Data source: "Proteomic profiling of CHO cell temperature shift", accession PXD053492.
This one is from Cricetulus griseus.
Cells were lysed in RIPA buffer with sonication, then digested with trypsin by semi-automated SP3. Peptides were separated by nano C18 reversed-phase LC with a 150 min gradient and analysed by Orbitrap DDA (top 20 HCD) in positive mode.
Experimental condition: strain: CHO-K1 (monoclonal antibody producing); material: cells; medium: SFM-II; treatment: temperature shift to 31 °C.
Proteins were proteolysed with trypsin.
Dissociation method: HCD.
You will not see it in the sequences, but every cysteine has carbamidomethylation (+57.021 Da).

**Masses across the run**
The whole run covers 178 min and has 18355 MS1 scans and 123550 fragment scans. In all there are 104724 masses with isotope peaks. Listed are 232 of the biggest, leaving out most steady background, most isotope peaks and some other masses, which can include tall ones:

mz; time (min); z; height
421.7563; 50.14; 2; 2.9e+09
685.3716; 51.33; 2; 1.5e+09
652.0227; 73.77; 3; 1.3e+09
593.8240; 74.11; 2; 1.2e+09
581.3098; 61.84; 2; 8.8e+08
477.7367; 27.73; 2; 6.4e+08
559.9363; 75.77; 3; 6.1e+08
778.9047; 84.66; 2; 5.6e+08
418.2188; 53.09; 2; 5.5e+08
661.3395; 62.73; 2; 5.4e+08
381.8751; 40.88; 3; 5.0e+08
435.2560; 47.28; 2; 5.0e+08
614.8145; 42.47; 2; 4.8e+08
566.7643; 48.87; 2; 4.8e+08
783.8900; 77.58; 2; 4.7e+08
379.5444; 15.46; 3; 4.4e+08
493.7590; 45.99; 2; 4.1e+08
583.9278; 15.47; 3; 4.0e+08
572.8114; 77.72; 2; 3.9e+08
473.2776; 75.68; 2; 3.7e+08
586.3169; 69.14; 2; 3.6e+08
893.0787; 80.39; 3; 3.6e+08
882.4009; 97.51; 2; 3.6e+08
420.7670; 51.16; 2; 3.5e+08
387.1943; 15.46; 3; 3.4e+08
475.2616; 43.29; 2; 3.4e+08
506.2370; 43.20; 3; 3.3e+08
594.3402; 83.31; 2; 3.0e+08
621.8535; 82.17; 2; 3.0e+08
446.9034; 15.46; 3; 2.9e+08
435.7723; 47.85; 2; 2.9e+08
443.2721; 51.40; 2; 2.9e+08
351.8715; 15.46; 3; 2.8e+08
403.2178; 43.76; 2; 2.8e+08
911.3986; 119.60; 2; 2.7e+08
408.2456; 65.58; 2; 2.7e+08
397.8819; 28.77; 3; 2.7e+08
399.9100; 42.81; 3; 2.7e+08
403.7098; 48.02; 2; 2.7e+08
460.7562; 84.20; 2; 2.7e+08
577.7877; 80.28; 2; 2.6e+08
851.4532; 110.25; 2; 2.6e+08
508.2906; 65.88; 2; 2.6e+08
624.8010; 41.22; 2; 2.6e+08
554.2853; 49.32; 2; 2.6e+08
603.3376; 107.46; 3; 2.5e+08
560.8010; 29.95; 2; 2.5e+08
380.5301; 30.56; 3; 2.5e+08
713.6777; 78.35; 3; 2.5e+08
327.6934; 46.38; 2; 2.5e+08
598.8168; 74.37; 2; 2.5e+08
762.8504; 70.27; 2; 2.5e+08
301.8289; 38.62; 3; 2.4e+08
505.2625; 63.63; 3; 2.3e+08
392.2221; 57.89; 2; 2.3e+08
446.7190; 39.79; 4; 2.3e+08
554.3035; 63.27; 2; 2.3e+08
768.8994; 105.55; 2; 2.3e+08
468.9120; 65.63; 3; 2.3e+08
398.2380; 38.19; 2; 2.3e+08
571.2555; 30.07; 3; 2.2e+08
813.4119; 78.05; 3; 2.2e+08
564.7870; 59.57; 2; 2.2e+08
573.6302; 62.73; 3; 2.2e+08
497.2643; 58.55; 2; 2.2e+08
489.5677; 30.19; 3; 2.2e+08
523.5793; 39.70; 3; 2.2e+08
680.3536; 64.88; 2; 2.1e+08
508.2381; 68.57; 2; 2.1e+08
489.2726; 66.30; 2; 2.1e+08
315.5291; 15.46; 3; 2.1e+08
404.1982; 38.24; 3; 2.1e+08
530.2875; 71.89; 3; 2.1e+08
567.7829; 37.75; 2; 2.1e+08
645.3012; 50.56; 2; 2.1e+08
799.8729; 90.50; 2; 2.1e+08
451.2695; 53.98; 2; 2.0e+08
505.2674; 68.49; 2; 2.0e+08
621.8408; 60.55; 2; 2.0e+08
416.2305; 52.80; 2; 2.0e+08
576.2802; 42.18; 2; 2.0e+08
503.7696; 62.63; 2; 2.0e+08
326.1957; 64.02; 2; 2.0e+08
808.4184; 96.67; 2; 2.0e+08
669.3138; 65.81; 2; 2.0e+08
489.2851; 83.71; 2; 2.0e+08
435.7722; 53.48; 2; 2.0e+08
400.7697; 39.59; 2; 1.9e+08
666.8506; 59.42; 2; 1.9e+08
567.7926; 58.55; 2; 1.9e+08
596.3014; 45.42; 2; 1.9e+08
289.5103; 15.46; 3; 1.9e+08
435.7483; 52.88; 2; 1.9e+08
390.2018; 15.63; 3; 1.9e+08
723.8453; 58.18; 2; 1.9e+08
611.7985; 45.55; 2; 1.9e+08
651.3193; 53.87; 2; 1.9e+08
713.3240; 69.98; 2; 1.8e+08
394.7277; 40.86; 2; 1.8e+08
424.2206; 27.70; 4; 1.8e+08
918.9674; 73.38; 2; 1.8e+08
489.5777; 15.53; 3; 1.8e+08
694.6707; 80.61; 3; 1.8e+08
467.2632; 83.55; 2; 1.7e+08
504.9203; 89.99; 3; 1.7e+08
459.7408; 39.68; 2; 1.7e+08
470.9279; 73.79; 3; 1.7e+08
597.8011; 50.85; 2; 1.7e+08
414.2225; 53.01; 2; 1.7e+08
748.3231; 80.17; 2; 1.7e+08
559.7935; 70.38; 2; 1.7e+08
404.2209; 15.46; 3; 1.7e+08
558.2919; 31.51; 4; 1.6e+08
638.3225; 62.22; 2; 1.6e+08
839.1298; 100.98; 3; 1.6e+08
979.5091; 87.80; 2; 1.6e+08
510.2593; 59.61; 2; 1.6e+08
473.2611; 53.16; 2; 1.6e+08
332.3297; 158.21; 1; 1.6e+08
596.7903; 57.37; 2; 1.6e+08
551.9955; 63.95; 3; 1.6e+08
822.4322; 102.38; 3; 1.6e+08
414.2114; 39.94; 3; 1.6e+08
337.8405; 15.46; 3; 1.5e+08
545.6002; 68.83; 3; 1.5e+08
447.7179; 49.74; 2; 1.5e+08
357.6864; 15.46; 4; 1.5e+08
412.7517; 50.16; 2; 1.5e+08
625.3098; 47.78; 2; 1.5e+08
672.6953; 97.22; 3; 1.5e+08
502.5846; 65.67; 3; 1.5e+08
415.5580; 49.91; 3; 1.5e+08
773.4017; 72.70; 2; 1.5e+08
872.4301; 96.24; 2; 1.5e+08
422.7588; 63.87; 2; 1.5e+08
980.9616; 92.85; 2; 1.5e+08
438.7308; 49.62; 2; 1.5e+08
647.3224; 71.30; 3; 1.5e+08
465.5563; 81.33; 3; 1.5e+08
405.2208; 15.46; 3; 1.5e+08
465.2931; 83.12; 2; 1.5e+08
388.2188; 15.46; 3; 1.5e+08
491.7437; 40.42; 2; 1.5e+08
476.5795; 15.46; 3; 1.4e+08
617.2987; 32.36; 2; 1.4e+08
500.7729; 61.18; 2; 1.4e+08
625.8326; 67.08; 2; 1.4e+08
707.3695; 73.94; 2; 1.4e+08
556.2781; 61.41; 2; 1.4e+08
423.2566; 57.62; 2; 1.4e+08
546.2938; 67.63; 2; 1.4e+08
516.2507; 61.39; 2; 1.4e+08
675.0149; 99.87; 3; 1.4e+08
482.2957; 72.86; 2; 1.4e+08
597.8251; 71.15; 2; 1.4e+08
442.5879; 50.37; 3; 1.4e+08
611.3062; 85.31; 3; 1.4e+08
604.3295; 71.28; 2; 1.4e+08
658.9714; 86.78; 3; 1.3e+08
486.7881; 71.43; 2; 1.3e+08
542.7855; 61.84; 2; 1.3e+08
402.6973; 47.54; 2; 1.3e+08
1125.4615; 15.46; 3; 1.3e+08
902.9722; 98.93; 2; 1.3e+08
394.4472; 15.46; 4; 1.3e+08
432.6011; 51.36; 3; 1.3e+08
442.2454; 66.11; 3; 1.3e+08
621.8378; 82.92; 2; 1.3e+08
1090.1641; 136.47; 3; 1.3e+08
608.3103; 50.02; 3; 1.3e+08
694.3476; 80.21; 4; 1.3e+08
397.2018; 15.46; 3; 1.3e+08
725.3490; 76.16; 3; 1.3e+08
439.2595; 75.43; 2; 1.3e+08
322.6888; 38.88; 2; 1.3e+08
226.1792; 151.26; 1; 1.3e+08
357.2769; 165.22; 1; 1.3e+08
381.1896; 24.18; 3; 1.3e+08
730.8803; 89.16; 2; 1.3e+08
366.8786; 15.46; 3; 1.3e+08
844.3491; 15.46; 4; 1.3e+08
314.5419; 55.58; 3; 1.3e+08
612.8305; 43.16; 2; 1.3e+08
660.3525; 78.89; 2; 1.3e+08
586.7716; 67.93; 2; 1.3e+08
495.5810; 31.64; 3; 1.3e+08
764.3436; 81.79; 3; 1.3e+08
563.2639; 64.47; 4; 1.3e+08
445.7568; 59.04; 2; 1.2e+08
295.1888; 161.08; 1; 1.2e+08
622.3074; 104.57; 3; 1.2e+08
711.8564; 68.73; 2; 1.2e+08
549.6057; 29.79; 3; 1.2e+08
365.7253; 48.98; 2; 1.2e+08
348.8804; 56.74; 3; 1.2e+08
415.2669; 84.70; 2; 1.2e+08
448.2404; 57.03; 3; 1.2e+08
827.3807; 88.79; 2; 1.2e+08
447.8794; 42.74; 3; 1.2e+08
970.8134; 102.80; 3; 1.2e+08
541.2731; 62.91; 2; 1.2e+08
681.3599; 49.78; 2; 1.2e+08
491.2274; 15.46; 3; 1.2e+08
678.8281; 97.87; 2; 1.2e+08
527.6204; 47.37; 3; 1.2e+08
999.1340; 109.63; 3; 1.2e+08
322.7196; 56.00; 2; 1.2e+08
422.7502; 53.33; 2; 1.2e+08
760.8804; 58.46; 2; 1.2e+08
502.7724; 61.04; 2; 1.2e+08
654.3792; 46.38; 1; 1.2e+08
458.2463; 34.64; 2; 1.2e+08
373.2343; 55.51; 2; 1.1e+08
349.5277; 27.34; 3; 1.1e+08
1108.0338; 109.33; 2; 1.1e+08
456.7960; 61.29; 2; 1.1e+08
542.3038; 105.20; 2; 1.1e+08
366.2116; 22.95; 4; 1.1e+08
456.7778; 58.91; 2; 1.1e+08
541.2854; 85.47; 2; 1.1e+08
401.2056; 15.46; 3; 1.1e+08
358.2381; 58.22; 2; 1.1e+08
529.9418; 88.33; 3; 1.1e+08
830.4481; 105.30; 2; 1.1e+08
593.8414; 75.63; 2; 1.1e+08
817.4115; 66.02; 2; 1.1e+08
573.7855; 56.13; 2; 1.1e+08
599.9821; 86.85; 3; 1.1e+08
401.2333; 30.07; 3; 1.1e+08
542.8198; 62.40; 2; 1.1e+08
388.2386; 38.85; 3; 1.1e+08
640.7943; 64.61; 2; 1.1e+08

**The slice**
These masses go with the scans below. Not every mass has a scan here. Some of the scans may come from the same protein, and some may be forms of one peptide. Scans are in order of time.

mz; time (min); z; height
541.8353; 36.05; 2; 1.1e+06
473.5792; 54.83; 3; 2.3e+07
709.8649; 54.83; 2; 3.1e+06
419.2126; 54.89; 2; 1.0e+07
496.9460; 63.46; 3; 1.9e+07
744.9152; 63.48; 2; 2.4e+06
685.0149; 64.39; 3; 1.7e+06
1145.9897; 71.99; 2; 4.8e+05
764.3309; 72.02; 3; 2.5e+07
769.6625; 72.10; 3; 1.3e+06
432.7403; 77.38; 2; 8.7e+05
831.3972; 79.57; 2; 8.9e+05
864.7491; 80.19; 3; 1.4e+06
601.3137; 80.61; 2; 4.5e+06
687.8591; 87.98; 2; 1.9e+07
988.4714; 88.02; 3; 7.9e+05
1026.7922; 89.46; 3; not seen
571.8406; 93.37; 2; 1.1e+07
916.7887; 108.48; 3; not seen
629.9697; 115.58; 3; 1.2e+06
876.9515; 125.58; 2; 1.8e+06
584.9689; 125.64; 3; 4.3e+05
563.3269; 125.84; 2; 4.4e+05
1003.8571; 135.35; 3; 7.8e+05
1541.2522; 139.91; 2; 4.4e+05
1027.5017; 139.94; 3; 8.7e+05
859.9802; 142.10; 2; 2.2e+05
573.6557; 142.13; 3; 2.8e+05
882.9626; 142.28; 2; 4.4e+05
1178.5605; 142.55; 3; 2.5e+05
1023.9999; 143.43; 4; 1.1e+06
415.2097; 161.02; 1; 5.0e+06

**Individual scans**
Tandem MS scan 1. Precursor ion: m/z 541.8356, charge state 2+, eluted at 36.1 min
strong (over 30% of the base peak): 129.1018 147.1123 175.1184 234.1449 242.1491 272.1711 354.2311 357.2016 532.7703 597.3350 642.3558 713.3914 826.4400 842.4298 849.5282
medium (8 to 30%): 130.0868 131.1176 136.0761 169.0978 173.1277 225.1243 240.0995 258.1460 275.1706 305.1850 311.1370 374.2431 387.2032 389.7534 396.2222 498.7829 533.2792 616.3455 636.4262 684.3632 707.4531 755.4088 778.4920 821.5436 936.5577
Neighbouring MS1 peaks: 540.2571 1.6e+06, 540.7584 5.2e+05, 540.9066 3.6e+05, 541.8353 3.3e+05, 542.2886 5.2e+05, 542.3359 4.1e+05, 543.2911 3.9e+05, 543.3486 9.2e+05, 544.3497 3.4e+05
Putative peptide: RVPVAIAAASK
Match probability: 99%
Protein: G2/mitotic-specific cyclin-B1 (CCNB1, Q08301)
Fragment annotation:
y1-H2O: 129.1018
y1-NH3: 130.0868
y1: 147.1123
y2: 234.1449
y3: 305.1850
b7^2+: 354.2311
b8^2+: 389.7534
b6: 636.4262
b7: 707.4531
b8: 778.4920
b9: 849.5282
b10: 936.5577

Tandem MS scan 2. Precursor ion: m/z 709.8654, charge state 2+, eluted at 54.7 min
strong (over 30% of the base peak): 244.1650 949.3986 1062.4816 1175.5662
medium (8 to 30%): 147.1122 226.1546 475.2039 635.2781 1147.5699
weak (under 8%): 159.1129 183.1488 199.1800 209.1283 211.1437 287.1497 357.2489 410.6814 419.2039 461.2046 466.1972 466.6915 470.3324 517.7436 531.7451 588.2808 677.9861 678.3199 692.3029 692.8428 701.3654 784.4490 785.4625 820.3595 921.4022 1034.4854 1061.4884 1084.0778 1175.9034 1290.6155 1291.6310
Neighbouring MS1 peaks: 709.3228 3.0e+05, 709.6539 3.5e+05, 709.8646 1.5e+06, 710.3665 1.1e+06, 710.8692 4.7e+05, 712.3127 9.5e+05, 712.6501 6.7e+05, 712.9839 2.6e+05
Putative peptide: FRDTDGQELLPK
Match probability: 99%
Protein: 6-phosphogluconate dehydrogenase, decarboxylating (Pgd, A0A8C2LHM0)
Fragment annotation:
y1: 147.1122
internal LP-CO: 183.1488
internal LP: 211.1437
y2-H2O: 226.1546
y2: 244.1650
b2-NH3: 287.1497
y3: 357.2489
b7^2+: 410.6814
b3: 419.2039
b8-H2O^2+: 466.1972
b8-NH3^2+: 466.6915
y4: 470.3324
b8^2+: 475.2039
b9^2+: 531.7451
b10^2+: 588.2808
b5: 635.2781
b6: 692.3029
y7: 784.4490
b7: 820.3595
a8: 921.4022
b8: 949.3986
a9: 1034.4854
b9: 1062.4816
a10: 1147.5699
b10: 1175.5662

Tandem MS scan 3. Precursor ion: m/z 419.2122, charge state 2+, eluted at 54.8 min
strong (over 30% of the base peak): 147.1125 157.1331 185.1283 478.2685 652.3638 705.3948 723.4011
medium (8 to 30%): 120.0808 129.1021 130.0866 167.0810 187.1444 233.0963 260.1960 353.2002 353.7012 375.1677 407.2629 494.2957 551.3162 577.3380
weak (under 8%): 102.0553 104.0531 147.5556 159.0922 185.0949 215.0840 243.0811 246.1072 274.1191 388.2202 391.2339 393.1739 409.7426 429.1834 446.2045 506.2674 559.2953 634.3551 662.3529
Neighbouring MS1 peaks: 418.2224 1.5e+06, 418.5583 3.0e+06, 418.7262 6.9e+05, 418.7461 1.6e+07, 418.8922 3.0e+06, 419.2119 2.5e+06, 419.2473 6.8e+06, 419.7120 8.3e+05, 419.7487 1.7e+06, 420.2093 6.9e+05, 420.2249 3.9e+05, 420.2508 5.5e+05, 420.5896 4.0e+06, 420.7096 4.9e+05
Putative peptide: EMVSMLK
Match probability: 99%
Protein: 6-phosphogluconate dehydrogenase, decarboxylating (Pgd, A0A8C2LHM0)
Fragment annotation:
a1: 102.0553
immonium M: 104.0531
y1-H2O: 129.1021
y1-NH3: 130.0866
y1: 147.1125
a2: 233.0963
b2-H2O: 243.0811
y2: 260.1960
y3: 391.2339
b4-H2O: 429.1834
y4: 478.2685
y5: 577.3380

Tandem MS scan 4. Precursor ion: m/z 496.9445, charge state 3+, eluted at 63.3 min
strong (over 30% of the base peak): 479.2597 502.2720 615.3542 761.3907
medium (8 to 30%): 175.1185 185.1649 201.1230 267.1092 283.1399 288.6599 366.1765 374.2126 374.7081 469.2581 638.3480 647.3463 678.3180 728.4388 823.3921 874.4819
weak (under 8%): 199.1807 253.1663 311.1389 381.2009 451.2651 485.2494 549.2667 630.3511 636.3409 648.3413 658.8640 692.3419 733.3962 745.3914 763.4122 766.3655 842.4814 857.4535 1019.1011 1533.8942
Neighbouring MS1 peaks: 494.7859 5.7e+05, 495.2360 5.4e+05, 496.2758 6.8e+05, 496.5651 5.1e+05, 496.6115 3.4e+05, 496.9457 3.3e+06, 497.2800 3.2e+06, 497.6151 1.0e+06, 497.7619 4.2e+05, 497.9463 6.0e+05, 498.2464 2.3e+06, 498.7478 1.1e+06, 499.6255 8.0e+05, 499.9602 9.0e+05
Putative peptide: HEVLPANLIQAQR
Match probability: 99%
Protein: 6-phosphogluconate dehydrogenase, decarboxylating (Pgd, A0A8C2LHM0)
Fragment annotation:
y1: 175.1185
b2: 267.1092
internal PAN: 283.1399
b5^2+: 288.6599
b3: 366.1765
y3: 374.2126
b7^2+: 381.2009
a4: 451.2651
b4: 479.2597
y4-NH3: 485.2494
y4: 502.2720
y5: 615.3542
b6: 647.3463
y6: 728.4388
a7: 733.3962
b7: 761.3907
y7: 842.4814
b8-NH3: 857.4535
b8: 874.4819

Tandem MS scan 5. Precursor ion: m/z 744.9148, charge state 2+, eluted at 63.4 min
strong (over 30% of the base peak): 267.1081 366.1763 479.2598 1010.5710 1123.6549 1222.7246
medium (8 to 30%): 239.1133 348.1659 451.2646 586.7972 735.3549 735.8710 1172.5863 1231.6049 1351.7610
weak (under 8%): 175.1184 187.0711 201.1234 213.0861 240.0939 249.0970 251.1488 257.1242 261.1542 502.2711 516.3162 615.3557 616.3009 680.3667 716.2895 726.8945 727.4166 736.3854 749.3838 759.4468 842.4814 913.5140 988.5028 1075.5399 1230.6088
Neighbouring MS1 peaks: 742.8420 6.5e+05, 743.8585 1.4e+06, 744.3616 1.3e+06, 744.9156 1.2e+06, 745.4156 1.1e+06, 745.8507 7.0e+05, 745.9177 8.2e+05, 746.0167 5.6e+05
The same neutral mass as scan 4, at another charge and at about the same time. Recurring here: that scan's b2, b3, b4, y1, y4, y5 and y7.
Putative peptide: HEVLPANLIQAQR
Match probability: 99%
Protein: 6-phosphogluconate dehydrogenase, decarboxylating (Pgd, A0A8C2LHM0)
Fragment annotation:
y1: 175.1184
a2: 239.1133
b2-H2O: 249.0970
b2: 267.1081
b3-H2O: 348.1659
b3: 366.1763
a4: 451.2646
b4: 479.2598
y4: 502.2711
y5: 615.3557
y7: 842.4814
y8: 913.5140
y9: 1010.5710
y10: 1123.6549
y11: 1222.7246
y12: 1351.7610

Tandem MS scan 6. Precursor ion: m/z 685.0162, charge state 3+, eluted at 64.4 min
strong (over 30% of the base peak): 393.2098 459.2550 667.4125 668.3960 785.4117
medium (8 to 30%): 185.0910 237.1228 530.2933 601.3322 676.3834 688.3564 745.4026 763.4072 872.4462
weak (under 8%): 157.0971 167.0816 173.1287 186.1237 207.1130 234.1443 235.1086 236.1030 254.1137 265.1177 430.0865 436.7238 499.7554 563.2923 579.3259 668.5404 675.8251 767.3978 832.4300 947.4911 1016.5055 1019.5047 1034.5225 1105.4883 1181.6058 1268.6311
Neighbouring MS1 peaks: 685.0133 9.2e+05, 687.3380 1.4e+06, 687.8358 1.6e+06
Putative peptide: SPHQLLSPSSFSPSAAPSQK
Match probability: 99%
Protein: DNA polymerase alpha subunit B (Pola2, G3IIW2)
Fragment annotation:
a2: 157.0971
b2-H2O: 167.0816
b2: 185.0910
internal SF-CO: 207.1130
internal SF: 235.1086
y8^2+: 393.2098
y9^2+: 436.7238
y4: 459.2550
y5: 530.2933
b5: 563.2923
y6: 601.3322
b6: 676.3834
y7: 688.3564
b7-H2O: 745.4026
b7: 763.4072
y8-H2O: 767.3978
y8: 785.4117
y9: 872.4462
b9: 947.4911
b10-H2O: 1016.5055
y10: 1019.5047
b10: 1034.5225
b11: 1181.6058
b12: 1268.6311

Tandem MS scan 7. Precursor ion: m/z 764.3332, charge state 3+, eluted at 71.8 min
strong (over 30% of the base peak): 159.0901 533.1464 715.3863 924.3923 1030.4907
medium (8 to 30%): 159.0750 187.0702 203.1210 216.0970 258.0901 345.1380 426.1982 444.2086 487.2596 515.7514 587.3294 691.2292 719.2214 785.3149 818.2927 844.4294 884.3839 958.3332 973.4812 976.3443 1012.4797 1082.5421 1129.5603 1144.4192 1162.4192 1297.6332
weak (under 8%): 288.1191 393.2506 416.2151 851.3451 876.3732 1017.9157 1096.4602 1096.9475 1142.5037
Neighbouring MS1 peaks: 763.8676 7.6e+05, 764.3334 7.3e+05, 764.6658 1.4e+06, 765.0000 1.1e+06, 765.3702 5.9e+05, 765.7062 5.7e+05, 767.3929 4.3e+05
Putative peptide: VGTGEPCCDWVGEEGAGHFVK
Match probability: 99%
Protein: 6-phosphogluconate dehydrogenase, decarboxylating (Pgd, A0A8C2LHM0)
Fragment annotation:
internal GT: 159.0750
immonium W: 159.0901
internal GE: 187.0702
internal GTG: 216.0970
internal PC: 258.0901
internal TGE: 288.1191
internal GTGE: 345.1380
y3: 393.2506
a5: 416.2151
b5-H2O: 426.1982
b5: 444.2086
y10^2+: 515.7514
internal PCCD: 533.1464
y5: 587.3294
y7: 715.3863
internal PCCDW: 719.2214
internal PCCDWV: 818.2927
y8: 844.4294
y16^2+: 924.3923
b9-H2O: 958.3332
y9: 973.4812
b9: 976.3443
y10-H2O: 1012.4797
y10: 1030.4907
y20^2+: 1096.4602
y11: 1129.5603
b10-H2O: 1144.4192
b10: 1162.4192
y12-H2O: 1297.6332

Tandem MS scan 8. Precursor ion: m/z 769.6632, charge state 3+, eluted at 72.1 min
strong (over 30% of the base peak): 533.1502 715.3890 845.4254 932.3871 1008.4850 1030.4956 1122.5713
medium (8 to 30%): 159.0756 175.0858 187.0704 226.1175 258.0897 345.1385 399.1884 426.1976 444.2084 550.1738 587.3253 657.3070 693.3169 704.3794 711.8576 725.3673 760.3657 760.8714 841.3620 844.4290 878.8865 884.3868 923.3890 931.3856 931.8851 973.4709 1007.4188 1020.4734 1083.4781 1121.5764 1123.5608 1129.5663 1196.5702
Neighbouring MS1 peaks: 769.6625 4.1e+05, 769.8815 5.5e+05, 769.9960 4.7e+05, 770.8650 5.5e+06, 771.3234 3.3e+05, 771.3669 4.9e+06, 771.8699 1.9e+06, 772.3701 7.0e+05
Putative peptide: VGTGEPCCDW(+15.99)VGEEGAGHFVK
Match probability: 30%
Not ruled out: VGTGEP(+15.99)CCDWVGEEGAGHFVK [10%]; something else [60%]
Too few site-determining ions to place the modification firmly.
Protein: 6-phosphogluconate dehydrogenase, decarboxylating (Pgd, A0A8C2LHM0), if the peptide is right
Fragment annotation, assuming the first:
internal GTGE: 345.1385
b5-H2O: 426.1976
b5: 444.2084
internal PCCD: 533.1502
y5: 587.3253
y12-H2O^2+: 657.3070
y7: 715.3890
y8: 844.4290
y16-H2O^2+: 923.3890
y16^2+: 932.3871
y9: 973.4709
y10: 1030.4956
y11: 1129.5663

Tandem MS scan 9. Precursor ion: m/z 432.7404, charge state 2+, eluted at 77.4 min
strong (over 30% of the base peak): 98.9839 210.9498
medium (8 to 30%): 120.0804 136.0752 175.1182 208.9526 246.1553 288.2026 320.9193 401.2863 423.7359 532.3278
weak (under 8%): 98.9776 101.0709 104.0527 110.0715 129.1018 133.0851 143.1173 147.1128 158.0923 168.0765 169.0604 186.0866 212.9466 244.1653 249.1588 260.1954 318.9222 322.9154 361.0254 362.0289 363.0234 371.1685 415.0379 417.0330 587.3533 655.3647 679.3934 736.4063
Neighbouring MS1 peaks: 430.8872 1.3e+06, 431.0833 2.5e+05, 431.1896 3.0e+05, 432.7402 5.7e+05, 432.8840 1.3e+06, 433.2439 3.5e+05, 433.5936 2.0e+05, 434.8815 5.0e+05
Putative peptide: QGFMLLR
Match probability: 99%
Protein: 6-phosphogluconate dehydrogenase, decarboxylating (Pgd, A0A8C2LHM0)
Fragment annotation:
a1: 101.0709
immonium M: 104.0527
immonium F: 120.0804
a2: 158.0923
b2-H2O: 168.0765
b2-NH3: 169.0604
y1: 175.1182
b2: 186.0866
y2: 288.2026
y3: 401.2863
parent-H2O^2+: 423.7359
y4: 532.3278
y5: 679.3934
y6: 736.4063

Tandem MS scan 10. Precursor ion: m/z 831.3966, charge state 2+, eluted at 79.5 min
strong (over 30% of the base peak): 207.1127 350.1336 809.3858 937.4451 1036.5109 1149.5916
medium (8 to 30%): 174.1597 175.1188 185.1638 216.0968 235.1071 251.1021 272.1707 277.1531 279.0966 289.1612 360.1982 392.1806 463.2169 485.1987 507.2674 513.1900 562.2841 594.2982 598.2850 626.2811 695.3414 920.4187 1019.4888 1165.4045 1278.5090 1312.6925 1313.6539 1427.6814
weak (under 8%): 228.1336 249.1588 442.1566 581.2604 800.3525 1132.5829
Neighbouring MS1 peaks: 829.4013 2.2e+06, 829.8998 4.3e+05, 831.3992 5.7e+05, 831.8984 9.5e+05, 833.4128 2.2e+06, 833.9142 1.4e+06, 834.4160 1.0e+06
Putative peptide: AYDYLVQNTSFANR
Match probability: 99%
Protein: Tripeptidyl-peptidase 2 (Tpp2, A0A8C2M662)
Fragment annotation:
y1: 175.1188
a2: 207.1127
internal NT: 216.0968
internal VQ: 228.1336
b2: 235.1071
internal YL-CO: 249.1588
internal YD-CO: 251.1021
internal YL: 277.1531
internal YD: 279.0966
y2: 289.1612
b3: 350.1336
y3: 360.1982
internal DYL: 392.1806
internal YDY: 442.1566
a4: 485.1987
y4: 507.2674
b4: 513.1900
y5: 594.2982
a5: 598.2850
b5: 626.2811
y6: 695.3414
y7: 809.3858
y8-NH3: 920.4187
y8: 937.4451
y9-NH3: 1019.4888
y9: 1036.5109
y10-NH3: 1132.5829
y10: 1149.5916
y12: 1427.6814

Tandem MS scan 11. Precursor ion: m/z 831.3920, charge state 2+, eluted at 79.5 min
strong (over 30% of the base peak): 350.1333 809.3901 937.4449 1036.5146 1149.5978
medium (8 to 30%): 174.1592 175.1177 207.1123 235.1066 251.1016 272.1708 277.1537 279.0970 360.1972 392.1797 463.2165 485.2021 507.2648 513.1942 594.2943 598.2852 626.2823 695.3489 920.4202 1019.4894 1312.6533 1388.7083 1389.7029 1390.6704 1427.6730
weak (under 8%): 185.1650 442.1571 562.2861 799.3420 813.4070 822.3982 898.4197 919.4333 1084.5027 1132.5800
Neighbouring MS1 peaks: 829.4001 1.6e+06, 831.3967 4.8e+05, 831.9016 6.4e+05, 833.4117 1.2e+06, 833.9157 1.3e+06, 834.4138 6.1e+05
The same precursor as scan 10 and at about the same time. Shared peaks include that scan's y4, y5, y6, y7, y8, y9, y10 and y12.
Putative peptide: AYDYLVQNTSFANR
Match probability: 90%
Protein: Tripeptidyl-peptidase 2 (Tpp2, A0A8C2M662)
Fragment annotation:
y1: 175.1177
a2: 207.1123
b2: 235.1066
internal YD-CO: 251.1016
internal YL: 277.1537
internal YD: 279.0970
b3: 350.1333
y3: 360.1972
internal DYL: 392.1797
internal YDY: 442.1571
a4: 485.2021
y4: 507.2648
b4: 513.1942
y5: 594.2943
a5: 598.2852
b5: 626.2823
y6: 695.3489
y7: 809.3901
parent-H2O^2+: 822.3982
y8-H2O: 919.4333
y8-NH3: 920.4202
y8: 937.4449
y9-NH3: 1019.4894
y9: 1036.5146
y10-NH3: 1132.5800
y10: 1149.5978
y11: 1312.6533
y12: 1427.6730

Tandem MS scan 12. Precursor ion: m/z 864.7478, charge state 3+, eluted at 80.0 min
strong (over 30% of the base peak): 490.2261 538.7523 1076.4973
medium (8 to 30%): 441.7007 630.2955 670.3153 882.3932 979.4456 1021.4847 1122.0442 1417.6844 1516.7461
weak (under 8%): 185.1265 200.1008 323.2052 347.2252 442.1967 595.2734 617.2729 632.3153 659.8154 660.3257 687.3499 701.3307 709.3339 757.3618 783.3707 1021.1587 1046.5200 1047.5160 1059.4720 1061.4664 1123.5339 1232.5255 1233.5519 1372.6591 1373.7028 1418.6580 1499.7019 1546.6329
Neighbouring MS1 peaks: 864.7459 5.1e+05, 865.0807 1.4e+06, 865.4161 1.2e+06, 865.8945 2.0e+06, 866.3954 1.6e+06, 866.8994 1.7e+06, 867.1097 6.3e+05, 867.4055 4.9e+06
Putative peptide: SSSTGNLLDKDDLAVPPPDYGTSSR
Match probability: 90%
Protein: BAR/IMD domain-containing adapter protein 2 (BAIAP2, Q60437)
Fragment annotation:
internal LA: 185.1265
y8^2+: 441.7007
y9^2+: 490.2261
y10^2+: 538.7523
y6: 670.3153
y8: 882.3932
y9: 979.4456
y10-NH3: 1059.4720
y10: 1076.4973
b12: 1233.5519
b14: 1417.6844
b15: 1516.7461

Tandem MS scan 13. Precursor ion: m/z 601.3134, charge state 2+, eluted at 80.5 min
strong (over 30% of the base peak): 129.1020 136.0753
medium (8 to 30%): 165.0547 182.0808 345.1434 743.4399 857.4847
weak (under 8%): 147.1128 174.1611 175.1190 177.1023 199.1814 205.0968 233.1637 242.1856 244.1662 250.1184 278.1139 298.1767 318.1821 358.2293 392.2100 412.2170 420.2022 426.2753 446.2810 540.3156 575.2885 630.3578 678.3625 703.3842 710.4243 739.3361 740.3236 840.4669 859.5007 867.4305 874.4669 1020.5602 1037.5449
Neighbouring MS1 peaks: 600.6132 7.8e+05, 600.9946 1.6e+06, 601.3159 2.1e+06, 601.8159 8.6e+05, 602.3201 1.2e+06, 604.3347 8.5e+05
Putative peptide: FGIKPSINYY
Match probability: 99%
Protein: Ribonuclease T2 isoform X1 (Rnaset2, A0A8C2N4F0)
Fragment annotation:
immonium Y: 136.0753
a2: 177.1023
y1: 182.0808
b2: 205.0968
internal IK: 242.1856
internal NY-CO: 250.1184
internal NY: 278.1139
internal PSI: 298.1767
b3: 318.1821
y2: 345.1434
internal PSIN: 412.2170
b4: 446.2810
b6: 630.3578
y6-NH3: 739.3361
b7: 743.4399
b8-NH3: 840.4669
b8: 857.4847
y7-NH3: 867.4305
b9: 1020.5602
y9-NH3: 1037.5449

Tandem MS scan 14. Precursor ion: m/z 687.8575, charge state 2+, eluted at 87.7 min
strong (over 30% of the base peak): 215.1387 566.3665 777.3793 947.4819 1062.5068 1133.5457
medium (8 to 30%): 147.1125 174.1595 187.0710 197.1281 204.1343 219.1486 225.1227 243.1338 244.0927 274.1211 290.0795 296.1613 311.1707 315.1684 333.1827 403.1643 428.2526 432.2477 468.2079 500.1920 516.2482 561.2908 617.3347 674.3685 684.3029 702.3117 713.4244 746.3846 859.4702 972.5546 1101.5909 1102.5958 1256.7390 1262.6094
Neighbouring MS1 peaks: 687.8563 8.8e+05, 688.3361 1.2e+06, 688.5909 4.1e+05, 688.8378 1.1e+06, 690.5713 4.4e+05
Putative peptide: ICEIINEAVWK
Match probability: 99%
Protein: Tripeptidyl-peptidase 2 (Tpp2, A0A8C2M662)
Fragment annotation:
y1: 147.1125
b2: 274.1211
b3: 403.1643
b4: 516.2482
y6: 746.3846
y7: 859.4702
y8: 972.5546
y9: 1101.5909
y9 M+1: 1102.5958

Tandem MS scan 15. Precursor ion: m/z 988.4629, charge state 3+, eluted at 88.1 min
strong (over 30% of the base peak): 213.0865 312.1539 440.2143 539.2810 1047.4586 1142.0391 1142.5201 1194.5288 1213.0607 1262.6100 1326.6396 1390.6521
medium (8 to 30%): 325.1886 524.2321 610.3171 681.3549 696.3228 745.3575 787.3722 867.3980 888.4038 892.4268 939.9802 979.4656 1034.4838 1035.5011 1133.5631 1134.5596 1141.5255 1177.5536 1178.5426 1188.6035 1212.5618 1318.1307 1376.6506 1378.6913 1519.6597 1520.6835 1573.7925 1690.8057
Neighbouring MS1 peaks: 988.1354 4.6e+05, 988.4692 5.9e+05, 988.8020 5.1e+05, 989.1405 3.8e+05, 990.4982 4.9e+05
Putative peptide: unknown

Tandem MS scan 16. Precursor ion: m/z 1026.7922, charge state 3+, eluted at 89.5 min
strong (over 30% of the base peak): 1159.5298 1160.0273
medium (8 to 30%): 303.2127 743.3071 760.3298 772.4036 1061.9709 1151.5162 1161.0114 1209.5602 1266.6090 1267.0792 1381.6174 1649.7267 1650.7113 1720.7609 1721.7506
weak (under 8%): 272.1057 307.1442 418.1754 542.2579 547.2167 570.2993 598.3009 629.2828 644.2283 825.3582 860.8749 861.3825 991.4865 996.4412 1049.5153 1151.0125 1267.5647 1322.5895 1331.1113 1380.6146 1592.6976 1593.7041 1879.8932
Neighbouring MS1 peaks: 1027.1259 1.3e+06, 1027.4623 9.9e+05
Putative peptide: MSAQENVPVMN(+0.98)GVAGPDSEDYNPWADRK
Match probability: 85%
Not ruled out: something else [15%]
Protein: BAR/IMD domain-containing adapter protein 2 (BAIAP2, Q60437)
Fragment annotation:
b3-H2O: 272.1057
y2: 303.2127
b4: 418.1754
b5: 547.2167
b6-NH3: 644.2283
b7-NH3: 743.3071
b7: 760.3298
y6: 772.4036
y14^2+: 825.3582
y15^2+: 860.8749
y15^2+ M+1: 861.3825
y18^2+: 996.4412
y8: 1049.5153
y19^2+: 1061.9709
y21-H2O^2+: 1151.0125
y21-NH3^2+: 1151.5162
y21^2+: 1160.0273
y22^2+: 1209.5602
y24-NH3^2+: 1322.5895
y24^2+: 1331.1113
y11: 1380.6146
y11 M+1: 1381.6174
y13: 1592.6976
y13 M+1: 1593.7041
y14: 1649.7267
y15: 1720.7609
y15 M+1: 1721.7506

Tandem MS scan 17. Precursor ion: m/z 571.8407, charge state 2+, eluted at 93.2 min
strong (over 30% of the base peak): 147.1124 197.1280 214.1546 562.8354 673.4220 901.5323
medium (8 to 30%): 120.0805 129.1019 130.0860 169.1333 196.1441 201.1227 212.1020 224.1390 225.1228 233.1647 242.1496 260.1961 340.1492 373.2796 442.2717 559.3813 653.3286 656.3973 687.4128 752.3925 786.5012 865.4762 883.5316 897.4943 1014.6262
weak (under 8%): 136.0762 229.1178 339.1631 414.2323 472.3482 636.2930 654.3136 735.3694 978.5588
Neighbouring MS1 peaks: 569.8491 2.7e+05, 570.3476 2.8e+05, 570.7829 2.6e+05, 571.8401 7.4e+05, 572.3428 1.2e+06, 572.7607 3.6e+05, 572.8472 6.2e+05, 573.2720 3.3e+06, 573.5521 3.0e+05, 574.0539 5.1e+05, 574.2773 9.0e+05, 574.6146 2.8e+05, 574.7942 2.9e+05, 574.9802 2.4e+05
Putative peptide: QLDLNSVLLK
Match probability: 99%
Protein: Ribonuclease T2 isoform X1 (Rnaset2, A0A8C2N4F0)
Fragment annotation:
y1-H2O: 129.1019
y1-NH3: 130.0860
y1: 147.1124
internal LD-CO: 201.1227
a2: 214.1546
b2-H2O: 224.1390
b2-NH3: 225.1228
internal LD: 229.1178
b2: 242.1496
y2: 260.1961
b3-H2O: 339.1631
b3-NH3: 340.1492
y3: 373.2796
internal LNSV: 414.2323
y4: 472.3482
y5: 559.3813
parent-H2O^2+: 562.8354
b6-H2O: 653.3286
b6-NH3: 654.3136
y6-NH3: 656.3973
y6: 673.4220
b7-H2O: 752.3925
y7: 786.5012
b8-H2O: 865.4762
y8: 901.5323
b9-H2O: 978.5588
y9: 1014.6262

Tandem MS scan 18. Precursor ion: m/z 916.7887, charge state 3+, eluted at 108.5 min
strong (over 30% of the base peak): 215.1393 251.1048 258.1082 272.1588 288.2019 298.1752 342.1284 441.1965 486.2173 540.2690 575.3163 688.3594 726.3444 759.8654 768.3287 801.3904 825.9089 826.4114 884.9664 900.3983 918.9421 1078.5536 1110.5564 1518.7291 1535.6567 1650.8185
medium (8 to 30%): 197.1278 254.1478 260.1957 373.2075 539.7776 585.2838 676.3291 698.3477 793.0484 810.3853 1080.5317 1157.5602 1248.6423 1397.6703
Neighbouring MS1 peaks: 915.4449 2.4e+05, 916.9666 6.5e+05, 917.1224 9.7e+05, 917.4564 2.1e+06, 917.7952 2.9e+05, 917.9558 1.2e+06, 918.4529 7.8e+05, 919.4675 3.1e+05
Putative peptide: TLGTPDEVVWPGVTSMPDYKPSFPK
Match probability: 90%
Protein: Cyclin-dependent kinase 2 (CDK2, O55076)
Fragment annotation:
b2-H2O: 197.1278
b2: 215.1393
b3-H2O: 254.1478
b3: 272.1588
internal PDE: 342.1284
b4: 373.2075
internal PDEV: 441.1965
y9^2+: 539.7776
y5: 575.3163
b6: 585.2838
internal PDEVVW: 726.3444
y15^2+: 825.9089
y15^2+ M+1: 826.4114
y16^2+: 918.9421
y9: 1078.5536
b10-H2O: 1080.5317
y12: 1397.6703
y15: 1650.8185

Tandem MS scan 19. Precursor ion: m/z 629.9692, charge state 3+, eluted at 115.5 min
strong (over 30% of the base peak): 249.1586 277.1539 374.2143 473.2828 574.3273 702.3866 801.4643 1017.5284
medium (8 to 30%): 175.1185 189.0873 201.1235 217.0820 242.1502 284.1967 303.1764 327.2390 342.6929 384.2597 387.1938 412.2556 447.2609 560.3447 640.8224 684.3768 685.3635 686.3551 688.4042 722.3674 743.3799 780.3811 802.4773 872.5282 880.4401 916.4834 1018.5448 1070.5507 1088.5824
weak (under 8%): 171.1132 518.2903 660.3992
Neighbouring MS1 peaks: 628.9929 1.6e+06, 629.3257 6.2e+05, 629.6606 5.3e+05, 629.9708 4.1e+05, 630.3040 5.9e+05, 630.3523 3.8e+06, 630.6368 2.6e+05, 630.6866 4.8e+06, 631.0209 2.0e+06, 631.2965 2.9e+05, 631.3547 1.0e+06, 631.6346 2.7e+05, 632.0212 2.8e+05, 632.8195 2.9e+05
Putative peptide: DTLDYWTIHGLWPDR
Match probability: 90%
Protein: Ribonuclease T2 isoform X1 (Rnaset2, A0A8C2N4F0)
Fragment annotation:
y1: 175.1185
a2: 189.0873
b2: 217.0820
y3: 387.1938
y10^2+: 640.8224
y5: 686.3551
y11^2+: 722.3674
y6: 743.3799
y7: 880.4401
Probably co-isolated: LYIGLAGLATDVQTVAQR [z=3] - b2 277.1539, y2 303.1764, y3 374.2143, b4 447.2609, y4 473.2828, b5 560.3447, y5 574.3273, b7 688.4042, y6 702.3866, y8 916.4834, y9 1017.5284

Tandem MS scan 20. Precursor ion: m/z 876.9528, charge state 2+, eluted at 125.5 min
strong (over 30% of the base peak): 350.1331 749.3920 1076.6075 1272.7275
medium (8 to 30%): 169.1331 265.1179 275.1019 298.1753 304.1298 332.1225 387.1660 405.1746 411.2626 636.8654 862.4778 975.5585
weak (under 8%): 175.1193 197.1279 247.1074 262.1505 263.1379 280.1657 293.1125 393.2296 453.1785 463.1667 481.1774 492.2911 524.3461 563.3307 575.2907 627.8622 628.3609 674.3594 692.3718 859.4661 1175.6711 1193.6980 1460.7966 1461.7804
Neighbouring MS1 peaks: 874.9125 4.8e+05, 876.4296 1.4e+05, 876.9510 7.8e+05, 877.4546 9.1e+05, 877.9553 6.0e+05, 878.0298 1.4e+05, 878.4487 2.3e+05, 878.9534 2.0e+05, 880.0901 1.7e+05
Putative peptide: EYGMPVTLIGEAVFAR
Match probability: 99%
Protein: 6-phosphogluconate dehydrogenase, decarboxylating (Pgd, A0A8C2LHM0)
Fragment annotation:
internal PV-CO: 169.1331
y1: 175.1193
internal PV: 197.1279
a2: 265.1179
b2-H2O: 275.1019
internal PVT-H2O: 280.1657
b2: 293.1125
internal PVT: 298.1753
b3-H2O: 332.1225
b3: 350.1331
y3: 393.2296
internal PVTL: 411.2626
a4: 453.1785
b4-H2O: 463.1667
b4: 481.1774
y4: 492.2911
internal PVTLI: 524.3461
y5: 563.3307
y12-H2O^2+: 627.8622
y12-NH3^2+: 628.3609
y12^2+: 636.8654
y6-H2O: 674.3594
y6: 692.3718
y7: 749.3920
y8: 862.4778
y9: 975.5585
y10: 1076.6075
y11: 1175.6711
y12: 1272.7275
y14: 1460.7966

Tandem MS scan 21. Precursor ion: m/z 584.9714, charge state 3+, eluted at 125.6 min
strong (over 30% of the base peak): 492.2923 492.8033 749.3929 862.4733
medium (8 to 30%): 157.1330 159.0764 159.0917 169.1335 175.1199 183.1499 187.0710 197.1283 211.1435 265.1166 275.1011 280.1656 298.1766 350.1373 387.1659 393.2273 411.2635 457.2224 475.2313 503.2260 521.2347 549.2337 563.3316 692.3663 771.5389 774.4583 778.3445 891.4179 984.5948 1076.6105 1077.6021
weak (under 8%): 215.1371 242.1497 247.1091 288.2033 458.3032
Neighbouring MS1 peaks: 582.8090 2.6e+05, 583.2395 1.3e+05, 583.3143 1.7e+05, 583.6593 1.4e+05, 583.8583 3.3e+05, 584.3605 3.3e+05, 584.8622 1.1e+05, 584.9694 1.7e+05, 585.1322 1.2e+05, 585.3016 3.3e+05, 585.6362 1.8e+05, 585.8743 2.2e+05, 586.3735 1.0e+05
The same neutral mass as scan 20, in a different charge state and at about the same time. Recurring here: that scan's y1, y3, y4, y5, y6, y7, y8 and y10.
Putative peptide: EYGMPVTLIGEAVFAR
Match probability: 99%
Protein: 6-phosphogluconate dehydrogenase, decarboxylating (Pgd, A0A8C2LHM0)
Fragment annotation:
internal GE-CO: 159.0764
internal PV-CO: 169.1335
y1: 175.1199
internal GE: 187.0710
internal PV: 197.1283
internal TL: 215.1371
a2: 265.1166
b2-H2O: 275.1011
internal PVT-H2O: 280.1656
internal PVT: 298.1766
b3: 350.1373
y3: 393.2273
internal PVTL: 411.2635
y4: 492.2923
y5: 563.3316
y6: 692.3663
y7: 749.3929
b7: 778.3445
y8: 862.4733
b8: 891.4179
y10: 1076.6105

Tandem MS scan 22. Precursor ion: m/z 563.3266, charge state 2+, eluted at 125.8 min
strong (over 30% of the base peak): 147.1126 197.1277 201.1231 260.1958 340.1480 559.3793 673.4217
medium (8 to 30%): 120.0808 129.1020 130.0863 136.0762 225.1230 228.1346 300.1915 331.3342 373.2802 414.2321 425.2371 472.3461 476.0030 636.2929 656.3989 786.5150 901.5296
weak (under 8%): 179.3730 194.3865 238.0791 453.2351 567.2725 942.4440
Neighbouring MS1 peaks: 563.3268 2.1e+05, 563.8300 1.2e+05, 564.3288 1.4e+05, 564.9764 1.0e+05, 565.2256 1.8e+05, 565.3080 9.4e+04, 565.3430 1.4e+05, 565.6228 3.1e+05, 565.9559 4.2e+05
Relative to scan 17, the neutral mass is about 17.03 Da lighter. Shared peaks include scan 17's y1, y2, y3, y4, y5, y6, y7 and y8. Shifted by that mass: scan 17's b2 to 225.1230.
Putative peptide: (-17.03)-QLDLNSVLLK
Match probability: 99%
Protein: Ribonuclease T2 isoform X1 (Rnaset2, A0A8C2N4F0)
Fragment annotation:
y1-H2O: 129.1020
y1-NH3: 130.0863
y1: 147.1126
a2: 197.1277
b2: 225.1230
internal LN: 228.1346
y2: 260.1958
internal SVL: 300.1915
b3: 340.1480
y3: 373.2802
internal LNSV: 414.2321
a4: 425.2371
b4: 453.2351
y4: 472.3461
y5: 559.3793
b5: 567.2725
b6-H2O: 636.2929
y6-NH3: 656.3989
y6: 673.4217
y7: 786.5150
y8: 901.5296

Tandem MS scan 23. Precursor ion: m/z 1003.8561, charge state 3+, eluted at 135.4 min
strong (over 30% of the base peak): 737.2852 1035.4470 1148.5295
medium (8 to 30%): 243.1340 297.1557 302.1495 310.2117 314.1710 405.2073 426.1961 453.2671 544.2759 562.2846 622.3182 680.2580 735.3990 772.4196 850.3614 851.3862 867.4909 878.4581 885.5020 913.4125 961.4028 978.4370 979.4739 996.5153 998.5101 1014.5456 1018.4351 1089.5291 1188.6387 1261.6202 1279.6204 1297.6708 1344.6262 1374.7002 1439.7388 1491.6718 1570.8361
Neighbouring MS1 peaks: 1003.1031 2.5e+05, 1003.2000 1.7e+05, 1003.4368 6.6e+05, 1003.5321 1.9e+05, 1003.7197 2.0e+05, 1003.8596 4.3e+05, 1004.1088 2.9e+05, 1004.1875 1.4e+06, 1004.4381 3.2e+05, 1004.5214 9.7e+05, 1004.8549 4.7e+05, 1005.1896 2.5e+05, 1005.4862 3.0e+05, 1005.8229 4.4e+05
Putative peptide: IEAFTPLLEPAQEPVILLGQIGCDSNGK
Match probability: 99%
Protein: DNA polymerase alpha subunit B (Pola2, G3IIW2)
Fragment annotation:
b2: 243.1340
internal PAQ: 297.1557
internal PVI: 310.2117
b3: 314.1710
y4: 405.2073
internal EPAQ: 426.1961
internal PLLE: 453.2671
b5-H2O: 544.2759
b5: 562.2846
internal PAQEPV: 622.3182
y6: 680.2580
y7: 737.2852
b7: 772.4196
y8: 850.3614
b8-H2O: 867.4909
b8: 885.5020
y9-NH3: 961.4028
y9: 978.4370
y19^2+: 998.5101
b9: 1014.5456
y10-NH3: 1018.4351
y10: 1035.4470
y11: 1148.5295
y12: 1261.6202
y13: 1374.7002
b13: 1439.7388
y15: 1570.8361

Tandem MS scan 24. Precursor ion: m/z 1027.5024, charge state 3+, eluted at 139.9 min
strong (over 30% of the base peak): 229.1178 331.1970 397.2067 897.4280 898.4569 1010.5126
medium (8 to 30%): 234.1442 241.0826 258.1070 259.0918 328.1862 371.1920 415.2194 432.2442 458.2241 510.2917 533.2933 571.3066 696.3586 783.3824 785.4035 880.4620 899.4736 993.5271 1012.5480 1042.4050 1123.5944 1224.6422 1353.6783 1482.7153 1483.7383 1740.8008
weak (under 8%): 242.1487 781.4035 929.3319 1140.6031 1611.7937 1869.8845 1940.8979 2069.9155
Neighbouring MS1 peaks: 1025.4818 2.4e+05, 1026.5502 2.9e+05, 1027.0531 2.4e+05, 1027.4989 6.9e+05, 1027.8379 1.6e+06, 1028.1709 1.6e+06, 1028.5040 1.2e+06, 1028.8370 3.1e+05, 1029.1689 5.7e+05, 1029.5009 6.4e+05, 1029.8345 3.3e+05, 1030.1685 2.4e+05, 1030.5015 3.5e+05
Putative peptide: DIVSIQELIEAEEEEETLLNSYTTPSK
Match probability: 99%
Protein: DNA polymerase alpha subunit B (Pola2, G3IIW2)
Fragment annotation:
b2: 229.1178
y2: 234.1442
internal EE-H2O: 241.0826
internal IQ: 242.1487
internal QE: 258.1070
internal EE: 259.0918
b3: 328.1862
y3: 331.1970
internal IQE: 371.1920
b4-H2O: 397.2067
b4: 415.2194
y4: 432.2442
internal SIQE: 458.2241
b5-H2O: 510.2917
y5: 533.2933
y6: 696.3586
y7: 783.3824
b7: 785.4035
b8-H2O: 880.4620
y8: 897.4280
y9: 1010.5126
y10: 1123.5944
b10: 1140.6031
y11: 1224.6422
y12: 1353.6783
y13: 1482.7153
y14: 1611.7937
y15: 1740.8008
y16: 1869.8845
y17: 1940.8979
y18: 2069.9155

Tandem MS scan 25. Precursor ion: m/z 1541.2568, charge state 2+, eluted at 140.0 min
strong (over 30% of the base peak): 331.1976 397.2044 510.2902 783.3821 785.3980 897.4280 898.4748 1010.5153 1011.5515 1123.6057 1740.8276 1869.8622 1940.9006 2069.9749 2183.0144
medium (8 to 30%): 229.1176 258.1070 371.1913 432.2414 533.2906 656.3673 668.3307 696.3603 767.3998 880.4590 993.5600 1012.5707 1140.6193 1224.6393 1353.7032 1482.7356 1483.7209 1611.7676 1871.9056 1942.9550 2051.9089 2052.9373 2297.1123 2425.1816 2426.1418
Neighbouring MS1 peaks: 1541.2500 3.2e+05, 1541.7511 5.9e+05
Putative peptide: DIVSIQELIEAEEEEETLLNSYTTPSK isolated at M+1
Match probability: 99%
Protein: DNA polymerase alpha subunit B (Pola2, G3IIW2)
Fragment annotation:
b2: 229.1176
internal QE: 258.1070
y3: 331.1976
internal IQE: 371.1913
b4-H2O: 397.2044
y4: 432.2414
b5-H2O: 510.2902
y5: 533.2906
b6: 656.3673
y6: 696.3603
b7-H2O: 767.3998
y7: 783.3821
b7: 785.3980
y8: 897.4280
b8: 898.4748
b9-H2O: 993.5600
y9: 1010.5153
y10: 1123.6057
b10: 1140.6193
y11: 1224.6393
y12: 1353.7032
y13: 1482.7356
y14: 1611.7676
y15: 1740.8276
y16: 1869.8622
y17: 1940.9006
y18-H2O: 2051.9089
y18-NH3: 2052.9373
y18: 2069.9749
y19: 2183.0144
y21: 2425.1816

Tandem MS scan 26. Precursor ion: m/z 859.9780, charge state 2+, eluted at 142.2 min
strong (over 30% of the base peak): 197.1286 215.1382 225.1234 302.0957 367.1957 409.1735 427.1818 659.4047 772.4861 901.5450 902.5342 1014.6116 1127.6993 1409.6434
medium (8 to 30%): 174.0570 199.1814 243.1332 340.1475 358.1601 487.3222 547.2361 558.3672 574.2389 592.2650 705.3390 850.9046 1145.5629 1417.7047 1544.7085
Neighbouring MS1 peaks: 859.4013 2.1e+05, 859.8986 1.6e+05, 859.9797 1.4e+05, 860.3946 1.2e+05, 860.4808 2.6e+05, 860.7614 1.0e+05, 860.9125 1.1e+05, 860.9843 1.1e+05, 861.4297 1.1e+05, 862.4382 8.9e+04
Putative peptide: ELDSFLIEITANILK
Match probability: 99%
Protein: 6-phosphogluconate dehydrogenase, decarboxylating (Pgd, A0A8C2LHM0)
Fragment annotation:
a2: 215.1382
b2-H2O: 225.1234
b2: 243.1332
b3-H2O: 340.1475
b3: 358.1601
b4-H2O: 427.1818
y4: 487.3222
y5: 558.3672
b5: 592.2650
y6: 659.4047
b6: 705.3390
y7: 772.4861
y8: 901.5450
y9: 1014.6116
y10: 1127.6993

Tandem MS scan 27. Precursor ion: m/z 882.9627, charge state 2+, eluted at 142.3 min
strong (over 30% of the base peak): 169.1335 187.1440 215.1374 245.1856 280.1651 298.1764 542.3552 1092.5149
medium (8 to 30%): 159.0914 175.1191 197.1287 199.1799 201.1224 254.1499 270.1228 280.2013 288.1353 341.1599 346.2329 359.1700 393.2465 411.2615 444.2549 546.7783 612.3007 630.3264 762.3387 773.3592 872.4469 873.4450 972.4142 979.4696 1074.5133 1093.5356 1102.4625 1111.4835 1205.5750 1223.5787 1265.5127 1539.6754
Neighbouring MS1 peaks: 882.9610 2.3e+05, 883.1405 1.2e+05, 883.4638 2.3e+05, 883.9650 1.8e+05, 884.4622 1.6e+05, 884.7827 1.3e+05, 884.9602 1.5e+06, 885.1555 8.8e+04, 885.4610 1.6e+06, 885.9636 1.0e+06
Putative peptide: WTAISALEYGMPVTLI
Match probability: 99%
Protein: 6-phosphogluconate dehydrogenase, decarboxylating (Pgd, A0A8C2LHM0)
Fragment annotation:
immonium W: 159.0914
y2: 245.1856
b2-H2O: 270.1228
internal PVT-H2O: 280.1651
b2: 288.1353
internal PVT: 298.1764
b3-H2O: 341.1599
y3: 346.2329
b3: 359.1700
internal PVTL: 411.2615
y5: 542.3552
b6: 630.3264
b8: 872.4469
b8 M+1: 873.4450
b10-H2O: 1074.5133
b10: 1092.5149
b11-H2O: 1205.5750
b11: 1223.5787

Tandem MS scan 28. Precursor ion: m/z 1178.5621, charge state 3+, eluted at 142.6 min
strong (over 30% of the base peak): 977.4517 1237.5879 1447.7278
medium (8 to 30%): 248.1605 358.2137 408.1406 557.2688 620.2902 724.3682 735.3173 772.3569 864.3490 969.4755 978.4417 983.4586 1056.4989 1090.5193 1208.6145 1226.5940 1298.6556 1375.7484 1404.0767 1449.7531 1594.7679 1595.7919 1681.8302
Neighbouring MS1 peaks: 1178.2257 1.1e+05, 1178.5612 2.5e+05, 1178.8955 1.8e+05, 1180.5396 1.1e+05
Putative peptide: QTLWNELGNGLAYEDFSFPIFLLEDENETK isolated at M+1
Match probability: 85%
Not ruled out: something else [15%]
Protein: Nicastrin (Ncstn, A0A8C2QG42)
Fragment annotation:
y2: 248.1605
internal FPI: 358.2137
internal YED: 408.1406
y5: 620.2902
y12^2+: 724.3682
y6: 735.3173
b6: 772.3569
y7: 864.3490
y8: 977.4517
b9: 1056.4989
y9: 1090.5193
b11-H2O: 1208.6145
b11: 1226.5940
y10: 1237.5879
y12: 1447.7278
y14: 1681.8302

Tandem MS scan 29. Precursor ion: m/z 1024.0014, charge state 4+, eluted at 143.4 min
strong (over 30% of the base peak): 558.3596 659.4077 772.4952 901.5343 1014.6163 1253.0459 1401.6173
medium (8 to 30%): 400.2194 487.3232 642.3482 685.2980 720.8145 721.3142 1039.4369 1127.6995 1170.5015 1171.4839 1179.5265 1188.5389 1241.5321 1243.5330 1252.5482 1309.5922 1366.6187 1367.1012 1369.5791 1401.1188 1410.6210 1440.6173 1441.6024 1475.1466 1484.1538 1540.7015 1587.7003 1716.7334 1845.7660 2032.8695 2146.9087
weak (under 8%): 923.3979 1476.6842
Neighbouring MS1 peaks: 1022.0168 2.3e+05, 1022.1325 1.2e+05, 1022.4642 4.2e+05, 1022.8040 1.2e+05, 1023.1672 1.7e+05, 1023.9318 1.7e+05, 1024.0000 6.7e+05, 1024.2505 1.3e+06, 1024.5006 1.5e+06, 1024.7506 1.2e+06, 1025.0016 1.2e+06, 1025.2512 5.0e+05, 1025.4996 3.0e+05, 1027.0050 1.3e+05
Relative to scan 26, the neutral mass is about 2374.04 Da heavier. Recurring here: scan 26's y4, y5, y6, y7, y8, y9 and y10.
Putative peptide: DVLGMQHEEMAQAFEEWNKTELDSFLIEITANILK
Match probability: 99%
Protein: 6-phosphogluconate dehydrogenase, decarboxylating (Pgd, A0A8C2LHM0)
Fragment annotation:
internal ITAN: 400.2194
y4: 487.3232
y5: 558.3596
y6: 659.4077
b12^2+: 685.2980
b13^2+: 720.8145
b13^2+ M+1: 721.3142
y7: 772.4952
y8: 901.5343
b16^2+: 923.3979
y9: 1014.6163
b9: 1039.4369
y10: 1127.6995
b10: 1170.5015
b20-NH3^2+: 1179.5265
b11: 1241.5321
b21-H2O^2+: 1243.5330
b21^2+: 1252.5482
b21^2+ M+1: 1253.0459
b23^2+: 1366.6187
b12: 1369.5791
b24-H2O^2+: 1401.1188
b24-NH3^2+: 1401.6173
b13: 1440.6173
b25-NH3^2+: 1475.1466
b14: 1587.7003
b15: 1716.7334
b16: 1845.7660

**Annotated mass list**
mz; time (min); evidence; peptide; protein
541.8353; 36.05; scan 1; RVPVAIAAASK; CCNB1
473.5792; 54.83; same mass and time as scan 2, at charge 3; FRDTDGQELLPK; Pgd
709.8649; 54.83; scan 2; FRDTDGQELLPK; Pgd
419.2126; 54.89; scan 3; EMVSMLK; Pgd
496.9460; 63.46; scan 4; HEVLPANLIQAQR; Pgd
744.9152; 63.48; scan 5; HEVLPANLIQAQR; Pgd
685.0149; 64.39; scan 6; SPHQLLSPSSFSPSAAPSQK; Pola2
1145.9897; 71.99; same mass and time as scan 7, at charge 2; VGTGEPCCDWVGEEGAGHFVK; Pgd
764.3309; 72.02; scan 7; VGTGEPCCDWVGEEGAGHFVK; Pgd
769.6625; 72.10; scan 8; VGTGEPCCDW(+15.99)VGEEGAGHFVK (only a guess); Pgd, if the peptide is right
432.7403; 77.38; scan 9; QGFMLLR; Pgd
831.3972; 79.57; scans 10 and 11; AYDYLVQNTSFANR; Tpp2
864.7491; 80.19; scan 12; SSSTGNLLDKDDLAVPPPDYGTSSR; BAIAP2
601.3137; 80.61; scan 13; FGIKPSINYY; Rnaset2
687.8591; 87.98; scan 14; ICEIINEAVWK; Tpp2
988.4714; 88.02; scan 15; unknown; -
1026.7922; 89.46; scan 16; MSAQENVPVMN(+0.98)GVAGPDSEDYNPWADRK; BAIAP2
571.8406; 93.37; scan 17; QLDLNSVLLK; Rnaset2
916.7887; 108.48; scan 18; TLGTPDEVVWPGVTSMPDYKPSFPK; CDK2
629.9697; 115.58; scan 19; DTLDYWTIHGLWPDR; Rnaset2
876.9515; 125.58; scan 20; EYGMPVTLIGEAVFAR; Pgd
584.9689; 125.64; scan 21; EYGMPVTLIGEAVFAR; Pgd
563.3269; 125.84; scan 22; (-17.03)-QLDLNSVLLK; Rnaset2
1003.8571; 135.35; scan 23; IEAFTPLLEPAQEPVILLGQIGCDSNGK; Pola2
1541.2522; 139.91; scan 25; DIVSIQELIEAEEEEETLLNSYTTPSK isolated at M+1; Pola2
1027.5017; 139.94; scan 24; DIVSIQELIEAEEEEETLLNSYTTPSK; Pola2
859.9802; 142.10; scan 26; ELDSFLIEITANILK; Pgd
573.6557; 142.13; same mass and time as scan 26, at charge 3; ELDSFLIEITANILK; Pgd
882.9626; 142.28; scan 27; WTAISALEYGMPVTLI; Pgd
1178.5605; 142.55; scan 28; QTLWNELGNGLAYEDFSFPIFLLEDENETK isolated at M+1; Ncstn
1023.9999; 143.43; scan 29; DVLGMQHEEMAQAFEEWNKTELDSFLIEITANILK; Pgd
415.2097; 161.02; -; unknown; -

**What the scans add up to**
- Scans 2, 3, 4, 5, 7, 9, 20, 21, 26, 27 and 29: 9 peptides of 6-phosphogluconate dehydrogenase, decarboxylating (Pgd, A0A8C2LHM0). These scans cover residues 60-66, 164-184, 207-253, 266-288, 337-343 and 435-447 of its 483 residues. Scan 8 may belong here too.
- Scans 6, 23, 24 and 25: 3 peptides of DNA polymerase alpha subunit B (Pola2, G3IIW2). These scans cover residues 92-118, 141-160 and 237-264 of its 600 residues.
- Scans 10, 11 and 14: 2 peptides of Tripeptidyl-peptidase 2 (Tpp2, A0A8C2M662). These scans cover residues 341-351 and 507-520 of its 1262 residues.
- Scans 12 and 16: 2 peptides of BAR/IMD domain-containing adapter protein 2 (BAIAP2, Q60437). These scans cover residues 291-318 and 453-477 of its 521 residues.
- Scans 13, 17, 19 and 22: 3 peptides of Ribonuclease T2 isoform X1 (Rnaset2, A0A8C2N4F0). These scans cover residues 61-75 and 148-167 of its 259 residues.